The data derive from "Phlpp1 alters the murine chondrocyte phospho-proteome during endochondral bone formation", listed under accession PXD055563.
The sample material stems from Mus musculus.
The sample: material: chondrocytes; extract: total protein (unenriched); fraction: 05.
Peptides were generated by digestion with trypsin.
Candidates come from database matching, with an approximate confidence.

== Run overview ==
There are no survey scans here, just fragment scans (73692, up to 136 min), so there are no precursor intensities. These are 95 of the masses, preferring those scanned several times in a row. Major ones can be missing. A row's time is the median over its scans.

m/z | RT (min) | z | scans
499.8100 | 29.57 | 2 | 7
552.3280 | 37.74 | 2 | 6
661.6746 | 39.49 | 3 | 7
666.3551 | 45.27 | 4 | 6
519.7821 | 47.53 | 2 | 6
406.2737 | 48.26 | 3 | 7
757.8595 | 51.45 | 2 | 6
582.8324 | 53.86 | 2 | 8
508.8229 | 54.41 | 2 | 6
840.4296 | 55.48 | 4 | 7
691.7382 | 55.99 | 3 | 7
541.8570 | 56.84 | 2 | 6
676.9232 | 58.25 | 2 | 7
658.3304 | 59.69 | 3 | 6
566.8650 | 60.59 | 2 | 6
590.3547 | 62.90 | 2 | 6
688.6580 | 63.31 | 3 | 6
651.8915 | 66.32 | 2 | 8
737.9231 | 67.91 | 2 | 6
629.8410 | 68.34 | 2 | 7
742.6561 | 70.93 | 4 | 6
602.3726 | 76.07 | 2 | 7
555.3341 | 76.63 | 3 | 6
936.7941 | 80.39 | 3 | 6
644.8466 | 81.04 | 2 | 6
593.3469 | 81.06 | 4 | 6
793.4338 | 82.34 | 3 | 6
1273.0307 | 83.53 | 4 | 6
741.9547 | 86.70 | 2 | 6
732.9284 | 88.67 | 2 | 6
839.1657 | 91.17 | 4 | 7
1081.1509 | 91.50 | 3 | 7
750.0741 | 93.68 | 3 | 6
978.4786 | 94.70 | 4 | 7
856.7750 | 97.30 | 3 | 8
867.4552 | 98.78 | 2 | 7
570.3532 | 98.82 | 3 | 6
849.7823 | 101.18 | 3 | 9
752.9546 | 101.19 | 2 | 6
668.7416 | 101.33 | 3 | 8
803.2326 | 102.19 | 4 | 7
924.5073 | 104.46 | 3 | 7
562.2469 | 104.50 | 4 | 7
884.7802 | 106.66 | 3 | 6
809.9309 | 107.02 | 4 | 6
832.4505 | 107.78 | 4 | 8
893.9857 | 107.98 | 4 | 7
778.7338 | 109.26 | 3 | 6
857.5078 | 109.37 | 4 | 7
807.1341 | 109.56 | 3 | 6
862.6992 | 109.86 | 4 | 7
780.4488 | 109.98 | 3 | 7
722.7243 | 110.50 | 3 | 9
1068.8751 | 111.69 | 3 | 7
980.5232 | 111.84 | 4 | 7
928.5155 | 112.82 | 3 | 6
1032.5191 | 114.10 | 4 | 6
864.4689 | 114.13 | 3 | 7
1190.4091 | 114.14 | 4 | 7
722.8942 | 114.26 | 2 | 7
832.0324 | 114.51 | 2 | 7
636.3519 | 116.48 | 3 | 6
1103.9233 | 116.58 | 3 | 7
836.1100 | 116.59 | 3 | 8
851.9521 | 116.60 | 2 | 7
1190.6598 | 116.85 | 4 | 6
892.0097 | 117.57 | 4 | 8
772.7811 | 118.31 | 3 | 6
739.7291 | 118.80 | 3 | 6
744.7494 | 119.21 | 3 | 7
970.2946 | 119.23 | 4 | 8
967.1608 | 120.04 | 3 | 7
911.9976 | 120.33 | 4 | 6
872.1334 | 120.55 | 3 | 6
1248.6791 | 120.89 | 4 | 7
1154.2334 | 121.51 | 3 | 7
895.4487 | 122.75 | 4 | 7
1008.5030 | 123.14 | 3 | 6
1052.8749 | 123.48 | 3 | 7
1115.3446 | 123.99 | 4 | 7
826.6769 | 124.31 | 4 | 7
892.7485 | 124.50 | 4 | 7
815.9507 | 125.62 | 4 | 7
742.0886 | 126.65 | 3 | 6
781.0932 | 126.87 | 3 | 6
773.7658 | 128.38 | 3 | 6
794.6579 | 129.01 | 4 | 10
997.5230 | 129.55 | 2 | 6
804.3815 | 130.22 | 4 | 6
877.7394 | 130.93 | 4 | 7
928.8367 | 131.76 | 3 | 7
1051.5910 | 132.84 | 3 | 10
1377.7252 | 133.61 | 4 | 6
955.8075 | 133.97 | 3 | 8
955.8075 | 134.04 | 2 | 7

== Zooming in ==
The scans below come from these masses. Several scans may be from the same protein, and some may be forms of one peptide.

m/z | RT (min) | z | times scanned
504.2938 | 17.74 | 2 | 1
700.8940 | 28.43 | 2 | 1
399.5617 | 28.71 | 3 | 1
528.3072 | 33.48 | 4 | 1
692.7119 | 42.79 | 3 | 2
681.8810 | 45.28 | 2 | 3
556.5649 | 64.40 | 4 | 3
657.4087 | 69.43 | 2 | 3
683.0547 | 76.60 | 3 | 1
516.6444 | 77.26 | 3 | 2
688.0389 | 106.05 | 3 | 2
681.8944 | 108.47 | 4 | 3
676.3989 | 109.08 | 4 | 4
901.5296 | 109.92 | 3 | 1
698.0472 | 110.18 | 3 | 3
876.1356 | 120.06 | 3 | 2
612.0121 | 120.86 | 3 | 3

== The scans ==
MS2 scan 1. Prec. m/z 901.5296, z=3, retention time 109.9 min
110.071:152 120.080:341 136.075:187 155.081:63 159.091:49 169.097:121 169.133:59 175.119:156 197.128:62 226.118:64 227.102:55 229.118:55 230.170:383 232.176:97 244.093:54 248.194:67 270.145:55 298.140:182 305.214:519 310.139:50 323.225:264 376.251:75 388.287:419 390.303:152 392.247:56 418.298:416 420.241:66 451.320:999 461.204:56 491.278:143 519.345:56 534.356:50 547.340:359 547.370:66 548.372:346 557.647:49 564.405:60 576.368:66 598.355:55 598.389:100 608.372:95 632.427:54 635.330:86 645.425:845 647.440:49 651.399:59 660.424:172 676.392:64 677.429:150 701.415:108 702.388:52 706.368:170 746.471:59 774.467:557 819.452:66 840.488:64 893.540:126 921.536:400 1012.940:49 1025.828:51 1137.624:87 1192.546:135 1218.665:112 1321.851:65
Sequences that fit:
1. [TMTpro]-IEINFPAEYPFK[TMTpro]PPK[TMTpro]: 0.99
Protein: Ubiquitin-conjugating enzyme E2 L3 (Ube2l3, P68037)
Peaks accounted for:
  451.320 y1
  548.372 y2
  645.425 y3
  1321.851 y6
  418.298 b1
  547.340 b2
  660.424 b3
  774.467 b4
  921.536 b5
  1218.665 b8
  390.303 a1
  519.345 a2
  632.427 a3
  746.471 a4
  893.540 a5
  169.097 internal PA
  298.140 internal PAE
  461.204 internal PAEY
  677.429 internal PFK[TMTpro]
  840.488 internal YPFK[TMTpro]
  120.080 immonium F
  136.075 immonium Y
  305.214 whole tag

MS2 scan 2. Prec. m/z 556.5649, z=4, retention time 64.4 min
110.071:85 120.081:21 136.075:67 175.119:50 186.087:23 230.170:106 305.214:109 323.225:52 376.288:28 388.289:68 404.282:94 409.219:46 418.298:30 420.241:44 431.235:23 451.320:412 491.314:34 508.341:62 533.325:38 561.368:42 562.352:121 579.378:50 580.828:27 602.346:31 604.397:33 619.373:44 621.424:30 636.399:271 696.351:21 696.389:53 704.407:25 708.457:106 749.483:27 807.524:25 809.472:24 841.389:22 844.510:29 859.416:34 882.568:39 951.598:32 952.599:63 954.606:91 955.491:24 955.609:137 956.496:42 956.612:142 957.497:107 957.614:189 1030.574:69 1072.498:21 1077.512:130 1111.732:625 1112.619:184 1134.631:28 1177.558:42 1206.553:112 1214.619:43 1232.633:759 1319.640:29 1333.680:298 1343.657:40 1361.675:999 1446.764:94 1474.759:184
Sequences that fit:
1. [TMTpro]-RHVFGESDELIGQK[TMTpro]: 0.99
Protein: Triosephosphate isomerase (Tpi1, P17751)
Peaks accounted for:
  451.320 y1
  579.378 y2
  636.399 y3
  749.483 y4
  844.510 b4
  1030.574 b6
  1232.633 b8
  1361.675 b9
  1474.759 b10
  561.368 y2-18
  562.352 y2-17
  619.373 y3-17
  1214.619 b8-18
  1343.657 b9-18
  1333.680 a9
  1446.764 a10
  186.087 internal GQ
  110.071 immonium H
  120.081 immonium F
  305.214 whole tag

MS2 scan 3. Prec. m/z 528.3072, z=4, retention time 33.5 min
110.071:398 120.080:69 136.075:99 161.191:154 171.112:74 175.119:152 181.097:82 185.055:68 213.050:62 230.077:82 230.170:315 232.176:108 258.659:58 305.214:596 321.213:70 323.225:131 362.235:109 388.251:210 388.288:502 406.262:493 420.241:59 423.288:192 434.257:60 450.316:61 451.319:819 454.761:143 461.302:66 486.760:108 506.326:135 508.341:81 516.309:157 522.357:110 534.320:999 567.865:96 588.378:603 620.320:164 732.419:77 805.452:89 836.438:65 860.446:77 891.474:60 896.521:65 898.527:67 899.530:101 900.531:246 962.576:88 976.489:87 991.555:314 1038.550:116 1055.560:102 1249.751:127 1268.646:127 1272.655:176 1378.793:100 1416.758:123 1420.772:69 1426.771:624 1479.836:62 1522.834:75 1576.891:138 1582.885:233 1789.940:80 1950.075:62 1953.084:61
Sequences that fit:
1. [TMTpro]-TQPTEDNK[TMTpro]HK[TMTpro]: 0.99
Protein: DNA (cytosine-5)-methyltransferase 1 (Dnmt1, P13864)
Peaks accounted for:
  451.319 y1
  588.378 y2
  567.865 y4^2+
  1249.751 y5
  1378.793 y6
  1479.836 y7
  1576.891 y8
  406.262 b1
  534.320 b2
  732.419 b4
  976.489 b6
  1522.834 b8
  516.309 b2-18
  506.326 a2
  110.071 immonium H
  305.214 whole tag

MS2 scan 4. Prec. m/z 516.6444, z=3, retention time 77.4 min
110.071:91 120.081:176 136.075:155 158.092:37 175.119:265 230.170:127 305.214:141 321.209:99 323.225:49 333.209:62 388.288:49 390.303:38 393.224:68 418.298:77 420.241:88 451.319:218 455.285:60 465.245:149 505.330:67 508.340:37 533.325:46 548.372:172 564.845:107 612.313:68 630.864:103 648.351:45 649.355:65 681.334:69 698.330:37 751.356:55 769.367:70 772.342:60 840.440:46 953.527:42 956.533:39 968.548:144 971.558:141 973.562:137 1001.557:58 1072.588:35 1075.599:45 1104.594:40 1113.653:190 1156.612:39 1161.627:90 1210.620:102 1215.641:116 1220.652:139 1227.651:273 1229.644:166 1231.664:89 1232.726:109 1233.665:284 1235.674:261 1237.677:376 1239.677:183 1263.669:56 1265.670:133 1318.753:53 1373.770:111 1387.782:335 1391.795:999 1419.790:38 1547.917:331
Sequences that fit:
1. [TMTpro]-DK[TMTpro]GFGFIR: 0.90
Protein: Non-POU domain-containing octamer-binding protein (Nono, Q99K48)
Peaks accounted for:
  175.119 y1
  564.845 y7^2+
  420.241 b1
  455.285 b3^2+
  1113.653 b5
  630.864 b6^2+
  158.092 y1-17
  1547.917 prec
  120.081 immonium F
  305.214 whole tag

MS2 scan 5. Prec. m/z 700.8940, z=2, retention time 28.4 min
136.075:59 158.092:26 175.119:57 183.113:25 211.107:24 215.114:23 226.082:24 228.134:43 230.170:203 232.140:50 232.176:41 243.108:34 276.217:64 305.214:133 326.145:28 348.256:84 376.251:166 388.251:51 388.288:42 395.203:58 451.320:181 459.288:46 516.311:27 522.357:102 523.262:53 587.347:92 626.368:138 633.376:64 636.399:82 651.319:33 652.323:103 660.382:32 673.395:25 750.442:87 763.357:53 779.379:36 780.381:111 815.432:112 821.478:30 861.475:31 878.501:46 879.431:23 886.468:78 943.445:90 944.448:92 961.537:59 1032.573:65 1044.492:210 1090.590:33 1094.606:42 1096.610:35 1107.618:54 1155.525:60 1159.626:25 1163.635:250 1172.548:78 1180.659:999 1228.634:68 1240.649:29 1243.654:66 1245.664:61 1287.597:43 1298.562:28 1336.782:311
Sequences that fit:
1. [TMTpro]-AM[Oxidation]QNNAK[TMTpro]: 0.90
Protein: Proteasomal ubiquitin receptor ADRM1 (Adrm1, Q9JKV1)
Peaks accounted for:
  451.320 y1
  522.357 y2
  636.399 y3
  750.442 y4
  878.501 y5
  376.251 b1
  879.431 b5
  861.475 y5-17
  961.537 y6-64
  459.288 b2-64
  587.347 b3-64
  815.432 b5-64
  886.468 b6-64
  348.256 a1
  305.214 whole tag

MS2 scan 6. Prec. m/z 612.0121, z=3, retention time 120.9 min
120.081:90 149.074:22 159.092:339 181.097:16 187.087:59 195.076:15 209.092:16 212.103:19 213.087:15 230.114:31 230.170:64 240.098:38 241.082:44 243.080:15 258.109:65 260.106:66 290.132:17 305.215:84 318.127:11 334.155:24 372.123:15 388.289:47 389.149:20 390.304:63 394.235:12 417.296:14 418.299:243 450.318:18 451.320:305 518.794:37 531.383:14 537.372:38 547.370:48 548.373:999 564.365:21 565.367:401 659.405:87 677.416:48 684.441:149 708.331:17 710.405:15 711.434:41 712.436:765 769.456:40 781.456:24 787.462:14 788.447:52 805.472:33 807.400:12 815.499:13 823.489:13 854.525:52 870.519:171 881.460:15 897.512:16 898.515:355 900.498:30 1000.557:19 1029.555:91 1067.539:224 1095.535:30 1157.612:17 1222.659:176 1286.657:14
Sequences that fit:
1. [TMTpro]-LFFWMQEPK[TMTpro]: 0.99
Protein: Proteasomal ubiquitin receptor ADRM1 (Adrm1, Q9JKV1)
Peaks accounted for:
  451.320 y1
  548.373 y2
  677.416 y3
  805.472 y4
  418.299 b1
  565.367 b2
  712.436 b3
  898.515 b4
  1029.555 b5
  1157.612 b6
  1286.657 b7
  659.405 y3-18
  787.462 y4-18
  788.447 y4-17
  394.235 y4-18^2+
  390.304 a1
  537.372 a2
  684.441 a3
  870.519 a4
  230.114 internal QE-28
  240.098 internal QE-18
  258.109 internal QE
  260.106 internal MQ
  290.132 internal WM-28
  318.127 internal WM
  334.155 internal FW
  389.149 internal MQE
  120.081 immonium F
  159.092 immonium W
  305.215 whole tag

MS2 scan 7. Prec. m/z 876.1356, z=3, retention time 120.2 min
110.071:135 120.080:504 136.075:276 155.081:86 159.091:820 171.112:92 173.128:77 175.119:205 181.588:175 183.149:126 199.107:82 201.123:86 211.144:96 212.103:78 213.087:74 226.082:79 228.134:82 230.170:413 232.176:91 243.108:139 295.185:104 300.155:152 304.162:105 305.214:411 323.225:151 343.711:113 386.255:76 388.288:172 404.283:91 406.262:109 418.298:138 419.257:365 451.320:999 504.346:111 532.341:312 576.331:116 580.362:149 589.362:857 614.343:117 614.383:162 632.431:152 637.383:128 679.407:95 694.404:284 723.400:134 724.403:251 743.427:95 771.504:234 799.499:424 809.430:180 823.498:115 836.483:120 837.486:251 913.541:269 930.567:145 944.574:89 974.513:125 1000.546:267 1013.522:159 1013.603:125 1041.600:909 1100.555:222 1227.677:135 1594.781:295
Sequences that fit:
1. [TMTpro]-NLGPINQWWLSGFDGGEK[TMTpro]: 0.99
Protein: DNA (cytosine-5)-methyltransferase 1 (Dnmt1, P13864)
Peaks accounted for:
  451.320 y1
  580.362 y2
  637.383 y3
  694.404 y4
  809.430 y5
  1013.522 y7
  1100.555 y8
  419.257 b1
  532.341 b2
  589.362 b3
  799.499 b5
  913.541 b6
  1041.600 b7
  1227.677 b8
  504.346 a2
  771.504 a5
  1013.603 a7
  155.081 internal GP
  171.112 internal LG
  173.128 internal LS-28
  183.149 internal PI-28
  201.123 internal LS
  211.144 internal PI
  228.134 internal IN
  243.108 internal NQ
  120.080 immonium F
  159.091 immonium W
  305.214 whole tag
Likely co-fragmented peptide: [TMTpro]-DGVFLYFEDNAGVIVNNK[TMTpro] (3+), giving b3 576.331, y3 679.407, b4 723.400, b5 836.483

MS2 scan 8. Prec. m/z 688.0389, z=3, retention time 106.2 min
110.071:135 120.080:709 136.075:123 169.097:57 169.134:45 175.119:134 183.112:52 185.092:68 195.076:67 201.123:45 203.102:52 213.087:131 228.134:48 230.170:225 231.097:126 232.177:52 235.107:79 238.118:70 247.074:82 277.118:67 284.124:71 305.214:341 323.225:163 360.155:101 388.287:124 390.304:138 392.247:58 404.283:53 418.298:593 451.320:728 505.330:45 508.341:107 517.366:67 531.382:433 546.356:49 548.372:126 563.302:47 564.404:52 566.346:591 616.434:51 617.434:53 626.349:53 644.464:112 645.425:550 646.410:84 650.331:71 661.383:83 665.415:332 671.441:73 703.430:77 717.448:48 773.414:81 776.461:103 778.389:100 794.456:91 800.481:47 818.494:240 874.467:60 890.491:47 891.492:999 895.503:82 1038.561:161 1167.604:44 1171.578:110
Sequences that fit:
1. [TMTpro]-ILNMDFETEVDK[TMTpro]: 0.99
Protein: Probable ATP-dependent RNA helicase DDX47 (Ddx47, Q9CWX9)
Peaks accounted for:
  451.320 y1
  566.346 y2
  665.415 y3
  794.456 y4
  895.503 y5
  418.298 b1
  531.382 b2
  645.425 b3
  776.461 b4
  891.492 b5
  1038.561 b6
  1167.604 b7
  874.467 b5-17
  390.304 a1
  617.434 a3
  203.102 internal ET-28
  213.087 internal ET-18
  228.134 internal LN
  231.097 internal ET
  247.074 internal MD
  277.118 internal FE
  120.080 immonium F
  305.214 whole tag

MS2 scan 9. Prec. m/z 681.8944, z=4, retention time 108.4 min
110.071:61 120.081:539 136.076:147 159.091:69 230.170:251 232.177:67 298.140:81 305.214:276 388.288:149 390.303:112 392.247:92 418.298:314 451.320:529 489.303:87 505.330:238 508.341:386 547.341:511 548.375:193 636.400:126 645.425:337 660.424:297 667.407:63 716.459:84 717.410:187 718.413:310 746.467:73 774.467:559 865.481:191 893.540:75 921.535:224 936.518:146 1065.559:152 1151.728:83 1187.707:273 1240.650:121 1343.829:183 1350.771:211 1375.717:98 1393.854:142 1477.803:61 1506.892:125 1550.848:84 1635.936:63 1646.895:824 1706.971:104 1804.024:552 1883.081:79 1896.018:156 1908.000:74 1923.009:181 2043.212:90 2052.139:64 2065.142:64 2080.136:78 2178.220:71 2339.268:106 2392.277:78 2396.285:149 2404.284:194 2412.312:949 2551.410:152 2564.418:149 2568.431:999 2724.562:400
Relative to scan 1, the neutral mass is about 21.98 Da heavier. Shared peaks include scan 1's b1, b2, b3, b4, b5, y1, y2 and y3. Moved by the same mass: scan 1's b8 to 1240.650.
Sequences that fit:
1. [TMTpro]-IEINFPAEYPFK[TMTpro]PPK[TMTpro] + a sodium ion in place of a proton (+21.982 Da) (site open): 0.90
Protein: Ubiquitin-conjugating enzyme E2 L3 (Ube2l3, P68037)
Peaks accounted for:
  451.320 y1
  548.375 y2
  645.425 y3
  1635.936 y8
  1706.971 y9
  1804.024 y10
  2065.142 y12
  2178.220 y13
  418.298 b1
  547.341 b2
  660.424 b3
  774.467 b4
  921.535 b5
  1240.650 b8
  2080.136 b12
  390.303 a1
  893.540 a5
  2052.139 a12
  2724.562 prec
  120.081 immonium F
  136.076 immonium Y
  305.214 whole tag

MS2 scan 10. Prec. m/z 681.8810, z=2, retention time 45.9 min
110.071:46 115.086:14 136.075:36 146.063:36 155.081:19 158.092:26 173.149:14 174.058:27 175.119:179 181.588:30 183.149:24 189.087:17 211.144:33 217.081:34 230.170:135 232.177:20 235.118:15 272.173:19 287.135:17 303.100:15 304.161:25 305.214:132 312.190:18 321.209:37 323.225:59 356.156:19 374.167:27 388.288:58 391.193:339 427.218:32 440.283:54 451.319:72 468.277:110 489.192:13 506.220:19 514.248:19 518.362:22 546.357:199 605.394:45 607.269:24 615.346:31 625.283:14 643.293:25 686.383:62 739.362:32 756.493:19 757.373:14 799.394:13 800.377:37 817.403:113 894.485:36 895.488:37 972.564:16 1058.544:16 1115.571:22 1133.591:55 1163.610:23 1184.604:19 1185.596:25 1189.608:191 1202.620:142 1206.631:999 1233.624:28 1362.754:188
Sequences that fit:
1. [Acetyl]-AK[TMTpro]PLTDSER: 0.99
Protein: Glycogen phosphorylase, brain form (Pygb, Q8CI94)
Peaks accounted for:
  175.119 y1
  304.161 y2
  391.193 y3
  506.220 y4
  607.269 y5
  817.403 y7
  546.357 b2
  756.493 b4
  972.564 b6
  158.092 y1-17
  287.135 y2-17
  374.167 y3-17
  489.192 y4-17
  799.394 y7-18
  800.377 y7-17
  518.362 a2
  1362.754 prec
  312.190 internal PLT
  427.218 internal PLTD
  514.248 internal PLTDS
  643.293 internal PLTDSE
  305.214 whole tag

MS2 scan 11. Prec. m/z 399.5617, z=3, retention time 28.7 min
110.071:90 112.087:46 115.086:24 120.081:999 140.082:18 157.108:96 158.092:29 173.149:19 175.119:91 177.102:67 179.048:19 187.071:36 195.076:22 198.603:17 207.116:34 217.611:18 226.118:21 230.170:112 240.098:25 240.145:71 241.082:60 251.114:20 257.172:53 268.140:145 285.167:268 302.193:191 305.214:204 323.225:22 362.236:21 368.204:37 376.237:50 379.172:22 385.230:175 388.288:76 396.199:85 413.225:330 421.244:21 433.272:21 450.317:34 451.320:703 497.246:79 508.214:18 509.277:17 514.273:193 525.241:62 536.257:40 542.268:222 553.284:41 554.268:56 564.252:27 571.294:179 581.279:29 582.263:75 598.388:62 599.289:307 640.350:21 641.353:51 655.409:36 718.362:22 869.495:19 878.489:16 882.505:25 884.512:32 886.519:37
Sequences that fit:
1. RQQEGFK[TMTpro]: 0.98
Protein: Non-POU domain-containing octamer-binding protein (Nono, Q99K48)
Peaks accounted for:
  451.320 y1
  598.388 y2
  655.409 y3
  285.167 b2
  413.225 b3
  207.116 b3^2+
  542.268 b4
  599.289 b5
  268.140 b2-17
  396.199 b3-17
  198.603 b3-17^2+
  525.241 b4-17
  581.279 b5-18
  582.263 b5-17
  257.172 a2
  385.230 a3
  514.273 a4
  571.294 a5
  187.071 internal EG
  112.087 immonium R-17
  120.081 immonium F
  305.214 whole tag

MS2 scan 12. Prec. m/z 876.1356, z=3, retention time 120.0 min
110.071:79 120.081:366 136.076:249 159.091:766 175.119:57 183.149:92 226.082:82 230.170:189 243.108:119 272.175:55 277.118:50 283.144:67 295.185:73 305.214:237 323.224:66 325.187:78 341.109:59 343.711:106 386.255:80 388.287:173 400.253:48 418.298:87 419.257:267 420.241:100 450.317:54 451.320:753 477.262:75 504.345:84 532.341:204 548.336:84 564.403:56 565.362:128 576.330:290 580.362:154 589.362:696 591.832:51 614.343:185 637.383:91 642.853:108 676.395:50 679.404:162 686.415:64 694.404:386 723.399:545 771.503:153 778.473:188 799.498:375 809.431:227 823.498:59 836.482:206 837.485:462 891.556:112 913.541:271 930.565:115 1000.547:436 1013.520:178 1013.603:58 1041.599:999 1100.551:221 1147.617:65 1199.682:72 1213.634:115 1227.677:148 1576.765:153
Same precursor as scan 7 and at about the same time. Recurring here: that scan's b8, y1, y2, y3, y4, y5, y7 and y8.
Sequences that fit:
1. [TMTpro]-NLGPINQWWLSGFDGGEK[TMTpro]: 0.99
Protein: DNA (cytosine-5)-methyltransferase 1 (Dnmt1, P13864)
Peaks accounted for:
  451.320 y1
  580.362 y2
  637.383 y3
  694.404 y4
  809.431 y5
  1013.520 y7
  1100.551 y8
  1213.634 y9
  419.257 b1
  532.341 b2
  589.362 b3
  686.415 b4
  799.498 b5
  913.541 b6
  1041.599 b7
  1227.677 b8
  676.395 y4-18
  504.345 a2
  771.503 a5
  1013.603 a7
  1199.682 a8
  243.108 internal NQ
  325.187 internal PIN
  120.081 immonium F
  159.091 immonium W
  305.214 whole tag
Likely co-fragmented peptide: [TMTpro]-DGVFLYFEDNAGVIVNNK[TMTpro] (3+), giving b2 477.262, y2 565.362, b3 576.330, y3 679.404, b4 723.399, y4 778.473, b5 836.482, y5 891.556

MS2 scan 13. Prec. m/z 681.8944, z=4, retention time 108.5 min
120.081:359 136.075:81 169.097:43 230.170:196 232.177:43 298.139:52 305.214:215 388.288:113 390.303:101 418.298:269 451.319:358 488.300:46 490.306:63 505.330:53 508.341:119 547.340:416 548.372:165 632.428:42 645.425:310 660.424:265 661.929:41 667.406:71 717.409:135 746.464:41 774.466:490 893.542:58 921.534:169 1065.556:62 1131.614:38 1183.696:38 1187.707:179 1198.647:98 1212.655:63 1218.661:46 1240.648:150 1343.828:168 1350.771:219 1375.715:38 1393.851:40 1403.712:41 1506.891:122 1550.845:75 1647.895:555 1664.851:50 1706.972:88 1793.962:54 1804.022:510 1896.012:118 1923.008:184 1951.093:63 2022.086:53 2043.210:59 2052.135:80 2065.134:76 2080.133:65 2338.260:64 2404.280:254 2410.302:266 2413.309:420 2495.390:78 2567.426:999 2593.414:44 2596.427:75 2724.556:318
Same precursor as scan 9 and at about the same time. Recurring here: scan 9's b8, b12, y1, y2, y3, y9, y10 and y12.
Sequences that fit:
1. [TMTpro]-IEINFPAEYPFK[TMTpro]PPK[TMTpro] with a sodium ion in place of a proton (+21.982 Da) (unlocalised): 0.90
Protein: Ubiquitin-conjugating enzyme E2 L3 (Ube2l3, P68037)
Peaks accounted for:
  451.319 y1
  548.372 y2
  645.425 y3
  1706.972 y9
  1804.022 y10
  1951.093 y11
  2065.134 y12
  418.298 b1
  547.340 b2
  660.424 b3
  774.466 b4
  921.534 b5
  1240.648 b8
  1403.712 b9
  2080.133 b12
  390.303 a1
  632.428 a3
  893.542 a5
  1212.655 a8
  1375.715 a9
  2052.135 a12
  2724.556 prec
  120.081 immonium F
  136.075 immonium Y
  305.214 whole tag

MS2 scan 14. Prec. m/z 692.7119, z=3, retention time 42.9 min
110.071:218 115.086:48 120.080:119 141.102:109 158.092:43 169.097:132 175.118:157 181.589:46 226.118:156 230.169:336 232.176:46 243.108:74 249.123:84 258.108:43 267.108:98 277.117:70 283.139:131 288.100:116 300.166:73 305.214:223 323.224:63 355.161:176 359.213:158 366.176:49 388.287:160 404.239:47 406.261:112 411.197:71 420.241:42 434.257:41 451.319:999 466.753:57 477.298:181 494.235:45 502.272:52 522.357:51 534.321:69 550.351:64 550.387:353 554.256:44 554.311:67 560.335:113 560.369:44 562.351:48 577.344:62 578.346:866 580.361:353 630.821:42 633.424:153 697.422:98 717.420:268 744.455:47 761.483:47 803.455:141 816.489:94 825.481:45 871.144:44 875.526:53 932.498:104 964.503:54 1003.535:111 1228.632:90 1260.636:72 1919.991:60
Sequences that fit:
1. [TMTpro]-TATPQQ[Deamidated]AQEVHEK[TMTpro]: 0.95
Protein: Triosephosphate isomerase (Tpi1, P17751)
Peaks accounted for:
  451.319 y1
  580.361 y2
  717.420 y3
  359.213 y3^2+
  816.489 y4
  406.261 b1
  477.298 b2
  578.346 b3
  803.455 b5
  932.498 b6
  1003.535 b7
  1260.636 b9
  562.351 y2-18
  560.335 b3-18
  550.351 a3
  226.118 internal PQ
  258.108 internal QQ[Deamidated]
  267.108 internal HE
  355.161 internal PQQ[Deamidated]
  366.176 internal EVH
  494.235 internal QEVH
  554.256 internal PQQ[Deamidated]AQ
  110.071 immonium H
  305.214 whole tag

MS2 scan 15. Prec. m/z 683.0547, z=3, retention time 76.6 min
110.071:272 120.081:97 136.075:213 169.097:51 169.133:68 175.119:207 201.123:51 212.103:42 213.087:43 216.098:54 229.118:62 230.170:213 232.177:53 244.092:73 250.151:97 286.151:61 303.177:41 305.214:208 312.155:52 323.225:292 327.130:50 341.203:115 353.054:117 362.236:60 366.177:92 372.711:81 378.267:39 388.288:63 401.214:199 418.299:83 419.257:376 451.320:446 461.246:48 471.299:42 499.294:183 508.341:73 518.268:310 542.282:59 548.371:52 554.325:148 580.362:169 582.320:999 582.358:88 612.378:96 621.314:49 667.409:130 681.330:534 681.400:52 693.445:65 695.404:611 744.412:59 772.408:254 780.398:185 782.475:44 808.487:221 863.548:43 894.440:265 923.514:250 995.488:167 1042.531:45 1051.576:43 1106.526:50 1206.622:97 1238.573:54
Sequences that fit:
1. [TMTpro]-GHLC[Carbamidomethyl]PVDTGLIEK[TMTpro]: 0.99
Protein: DNA (cytosine-5)-methyltransferase 1 (Dnmt1, P13864)
Peaks accounted for:
  451.320 y1
  580.362 y2
  693.445 y3
  863.548 y5
  362.236 b1
  499.294 b2
  250.151 b2^2+
  612.378 b3
  772.408 b4
  542.282 b7^2+
  621.314 b9^2+
  471.299 a2
  744.412 a4
  110.071 immonium H
  305.214 whole tag
Likely co-fragmented peptide: [TMTpro]-NYILDQTNVYGSAQR (3+), giving y1 175.119, y2 303.177, y4 461.246, y5 518.268, b2 582.320, y6 681.330, b3 695.404, y7 780.398, b4 808.487, y8 894.440, b5 923.514, y9 995.488, b6 1051.576, y11 1238.573

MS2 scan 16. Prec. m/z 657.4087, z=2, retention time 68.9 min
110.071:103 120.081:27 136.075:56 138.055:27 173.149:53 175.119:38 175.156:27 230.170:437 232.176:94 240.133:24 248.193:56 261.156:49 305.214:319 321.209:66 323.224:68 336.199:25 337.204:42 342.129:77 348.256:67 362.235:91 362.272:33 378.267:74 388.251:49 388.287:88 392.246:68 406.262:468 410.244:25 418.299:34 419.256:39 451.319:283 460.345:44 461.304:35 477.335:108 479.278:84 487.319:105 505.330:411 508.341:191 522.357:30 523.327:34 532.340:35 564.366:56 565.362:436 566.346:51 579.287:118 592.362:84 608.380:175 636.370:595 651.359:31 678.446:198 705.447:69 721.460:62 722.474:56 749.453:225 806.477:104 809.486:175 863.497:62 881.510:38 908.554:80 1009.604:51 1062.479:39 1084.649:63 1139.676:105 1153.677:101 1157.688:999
Sequences that fit:
1. [TMTpro]-TVMIGGK[TMTpro]: 0.99
Protein: Glycogen phosphorylase, brain form (Pygb, Q8CI94)
Peaks accounted for:
  451.319 y1
  508.341 y2
  565.362 y3
  678.446 y4
  809.486 y5
  908.554 y6
  406.262 b1
  505.330 b2
  636.370 b3
  749.453 b4
  806.477 b5
  863.497 b6
  487.319 b2-18
  378.267 a1
  477.335 a2
  608.380 a3
  721.460 a4
  305.214 whole tag

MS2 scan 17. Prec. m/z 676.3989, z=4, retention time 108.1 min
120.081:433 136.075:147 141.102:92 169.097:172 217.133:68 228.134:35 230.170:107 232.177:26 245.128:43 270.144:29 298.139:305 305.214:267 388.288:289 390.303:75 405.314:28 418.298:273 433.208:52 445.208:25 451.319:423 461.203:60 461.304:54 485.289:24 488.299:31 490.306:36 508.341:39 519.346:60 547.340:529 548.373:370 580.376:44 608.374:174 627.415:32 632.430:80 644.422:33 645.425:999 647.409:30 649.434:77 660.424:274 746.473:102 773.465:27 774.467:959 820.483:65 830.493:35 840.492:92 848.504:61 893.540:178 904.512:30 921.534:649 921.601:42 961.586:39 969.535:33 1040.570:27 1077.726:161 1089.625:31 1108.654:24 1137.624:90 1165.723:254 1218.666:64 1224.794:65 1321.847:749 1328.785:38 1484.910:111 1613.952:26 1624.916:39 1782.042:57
The same neutral mass as scan 1, in a different charge state, but 2 min earlier. The peaks in common include that scan's b3, b4, b5, b8, y1, y2, y3 and y6.
Sequences that fit:
1. [TMTpro]-IEINFPAEYPFK[TMTpro]PPK[TMTpro]: 0.99
Protein: Ubiquitin-conjugating enzyme E2 L3 (Ube2l3, P68037)
Peaks accounted for:
  451.319 y1
  548.373 y2
  645.425 y3
  1077.726 y4
  1224.794 y5
  1321.847 y6
  1484.910 y7
  1613.952 y8
  1782.042 y10
  418.298 b1
  547.340 b2
  660.424 b3
  774.467 b4
  921.534 b5
  1089.625 b7
  1218.666 b8
  627.415 y3-18
  904.512 b5-17
  390.303 a1
  519.346 a2
  632.430 a3
  746.473 a4
  893.540 a5
  141.102 internal PA-28
  169.097 internal PA
  217.133 internal FP-28
  228.134 internal IN
  245.128 internal FP
  298.139 internal PAE
  445.208 internal FPAE
  461.203 internal PAEY
  580.376 internal FK[TMTpro]
  840.492 internal YPFK[TMTpro]
  120.081 immonium F
  136.075 immonium Y
  305.214 whole tag

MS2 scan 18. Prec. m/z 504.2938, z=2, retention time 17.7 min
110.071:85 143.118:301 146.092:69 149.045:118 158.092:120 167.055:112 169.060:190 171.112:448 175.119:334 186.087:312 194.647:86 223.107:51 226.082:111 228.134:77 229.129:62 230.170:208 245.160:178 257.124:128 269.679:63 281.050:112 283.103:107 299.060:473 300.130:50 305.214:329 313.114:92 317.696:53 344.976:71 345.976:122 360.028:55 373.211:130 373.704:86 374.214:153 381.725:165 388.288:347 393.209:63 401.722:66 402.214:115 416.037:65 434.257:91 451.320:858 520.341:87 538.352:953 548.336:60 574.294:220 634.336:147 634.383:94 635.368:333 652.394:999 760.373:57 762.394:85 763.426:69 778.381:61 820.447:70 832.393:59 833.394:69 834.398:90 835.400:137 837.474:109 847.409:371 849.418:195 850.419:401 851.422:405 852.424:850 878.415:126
Sequences that fit:
1. VAGQNSK[TMTpro]: 0.95
Protein: Probable ATP-dependent RNA helicase DDX52 (Ddx52, Q8K301)
Peaks accounted for:
  451.320 y1
  538.352 y2
  652.394 y3
  837.474 y5
  171.112 b2
  228.134 b3
  520.341 y2-18
  634.383 y3-18
  635.368 y3-17
  763.426 y4-17
  381.725 y4-18^2+
  820.447 y5-17
  143.118 a2
  257.124 internal AGQ
  300.130 internal GQN
  305.214 whole tag

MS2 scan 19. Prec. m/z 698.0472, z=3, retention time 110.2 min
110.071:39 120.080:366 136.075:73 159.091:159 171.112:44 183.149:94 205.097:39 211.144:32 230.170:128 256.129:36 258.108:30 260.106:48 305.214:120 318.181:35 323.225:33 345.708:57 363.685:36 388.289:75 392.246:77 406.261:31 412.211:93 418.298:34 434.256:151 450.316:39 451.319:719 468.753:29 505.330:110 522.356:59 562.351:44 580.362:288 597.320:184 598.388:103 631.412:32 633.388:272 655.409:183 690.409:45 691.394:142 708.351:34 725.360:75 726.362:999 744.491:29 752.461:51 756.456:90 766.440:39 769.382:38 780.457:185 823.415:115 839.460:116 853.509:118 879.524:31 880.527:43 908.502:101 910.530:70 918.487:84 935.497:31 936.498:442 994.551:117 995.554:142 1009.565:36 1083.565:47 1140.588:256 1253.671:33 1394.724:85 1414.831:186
Sequences that fit:
1. [TMTpro]-EYEPIFGLMQEK[TMTpro]: 0.99
Protein: DNA (cytosine-5)-methyltransferase 1 (Dnmt1, P13864)
Peaks accounted for:
  451.319 y1
  580.362 y2
  839.460 y4
  1009.565 y6
  434.256 b1
  597.320 b2
  726.362 b3
  823.415 b4
  936.498 b5
  1083.565 b6
  1140.588 b7
  1253.671 b8
  562.351 y2-18
  690.409 y3-18
  691.394 y3-17
  345.708 y3-18^2+
  708.351 b3-18
  918.487 b5-18
  406.261 a1
  908.502 a5
  171.112 internal GL
  183.149 internal PI-28
  205.097 internal FG
  211.144 internal PI
  258.108 internal QE
  260.106 internal MQ
  318.181 internal IFG
  120.080 immonium F
  136.075 immonium Y
  305.214 whole tag

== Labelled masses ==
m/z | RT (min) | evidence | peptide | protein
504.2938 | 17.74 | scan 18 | VAGQNSK[TMTpro] | Ddx52
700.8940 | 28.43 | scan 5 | [TMTpro]-AM[Oxidation]QNNAK[TMTpro] | Adrm1
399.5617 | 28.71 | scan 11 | RQQEGFK[TMTpro] | Nono
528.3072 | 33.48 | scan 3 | [TMTpro]-TQPTEDNK[TMTpro]HK[TMTpro] | Dnmt1
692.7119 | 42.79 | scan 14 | [TMTpro]-TATPQQ[Deamidated]AQEVHEK[TMTpro] | Tpi1
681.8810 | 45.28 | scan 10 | [Acetyl]-AK[TMTpro]PLTDSER | Pygb
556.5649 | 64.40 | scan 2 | [TMTpro]-RHVFGESDELIGQK[TMTpro] | Tpi1
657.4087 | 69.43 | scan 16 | [TMTpro]-TVMIGGK[TMTpro] | Pygb
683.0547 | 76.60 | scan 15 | [TMTpro]-GHLC[Carbamidomethyl]PVDTGLIEK[TMTpro] | Dnmt1
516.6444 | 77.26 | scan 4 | [TMTpro]-DK[TMTpro]GFGFIR | Nono
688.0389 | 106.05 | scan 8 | [TMTpro]-ILNMDFETEVDK[TMTpro] | Ddx47
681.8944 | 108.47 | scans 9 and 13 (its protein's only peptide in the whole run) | [TMTpro]-IEINFPAEYPFK[TMTpro]PPK[TMTpro] with a sodium ion in place of a proton (+21.982 Da) (unlocalised) | Ube2l3 (rests on one peptide)
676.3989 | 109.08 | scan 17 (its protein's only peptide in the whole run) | [TMTpro]-IEINFPAEYPFK[TMTpro]PPK[TMTpro] | Ube2l3 (rests on one peptide)
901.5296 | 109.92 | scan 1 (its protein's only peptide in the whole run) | [TMTpro]-IEINFPAEYPFK[TMTpro]PPK[TMTpro] | Ube2l3 (rests on one peptide)
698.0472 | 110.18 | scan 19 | [TMTpro]-EYEPIFGLMQEK[TMTpro] | Dnmt1
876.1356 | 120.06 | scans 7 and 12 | [TMTpro]-NLGPINQWWLSGFDGGEK[TMTpro] | Dnmt1
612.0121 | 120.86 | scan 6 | [TMTpro]-LFFWMQEPK[TMTpro] | Adrm1

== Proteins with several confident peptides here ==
- Scans 2 and 14: 2 peptides of Triosephosphate isomerase (Tpi1, P17751). These scans cover residues 100-113 and 176-188 of its 249 residues.
- Scans 3, 7, 12, 15 and 19: 4 peptides of DNA (cytosine-5)-methyltransferase 1 (Dnmt1, P13864). These scans cover residues 423-435, 463-480, 500-511 and 886-895 of its 1620 residues.
- Scans 4 and 11: 2 peptides of Non-POU domain-containing octamer-binding protein (Nono, Q99K48). These scans cover residues 110-117 and 367-373 of its 473 residues.
- Scans 5 and 6: 2 peptides of Proteasomal ubiquitin receptor ADRM1 (Adrm1, Q9JKV1). These scans cover residues 105-113 and 380-386 of its 407 residues.
- Scans 10 and 16: 2 peptides of Glycogen phosphorylase, brain form (Pygb, Q8CI94). These scans cover residues 2-10 and 603-609 of its 843 residues.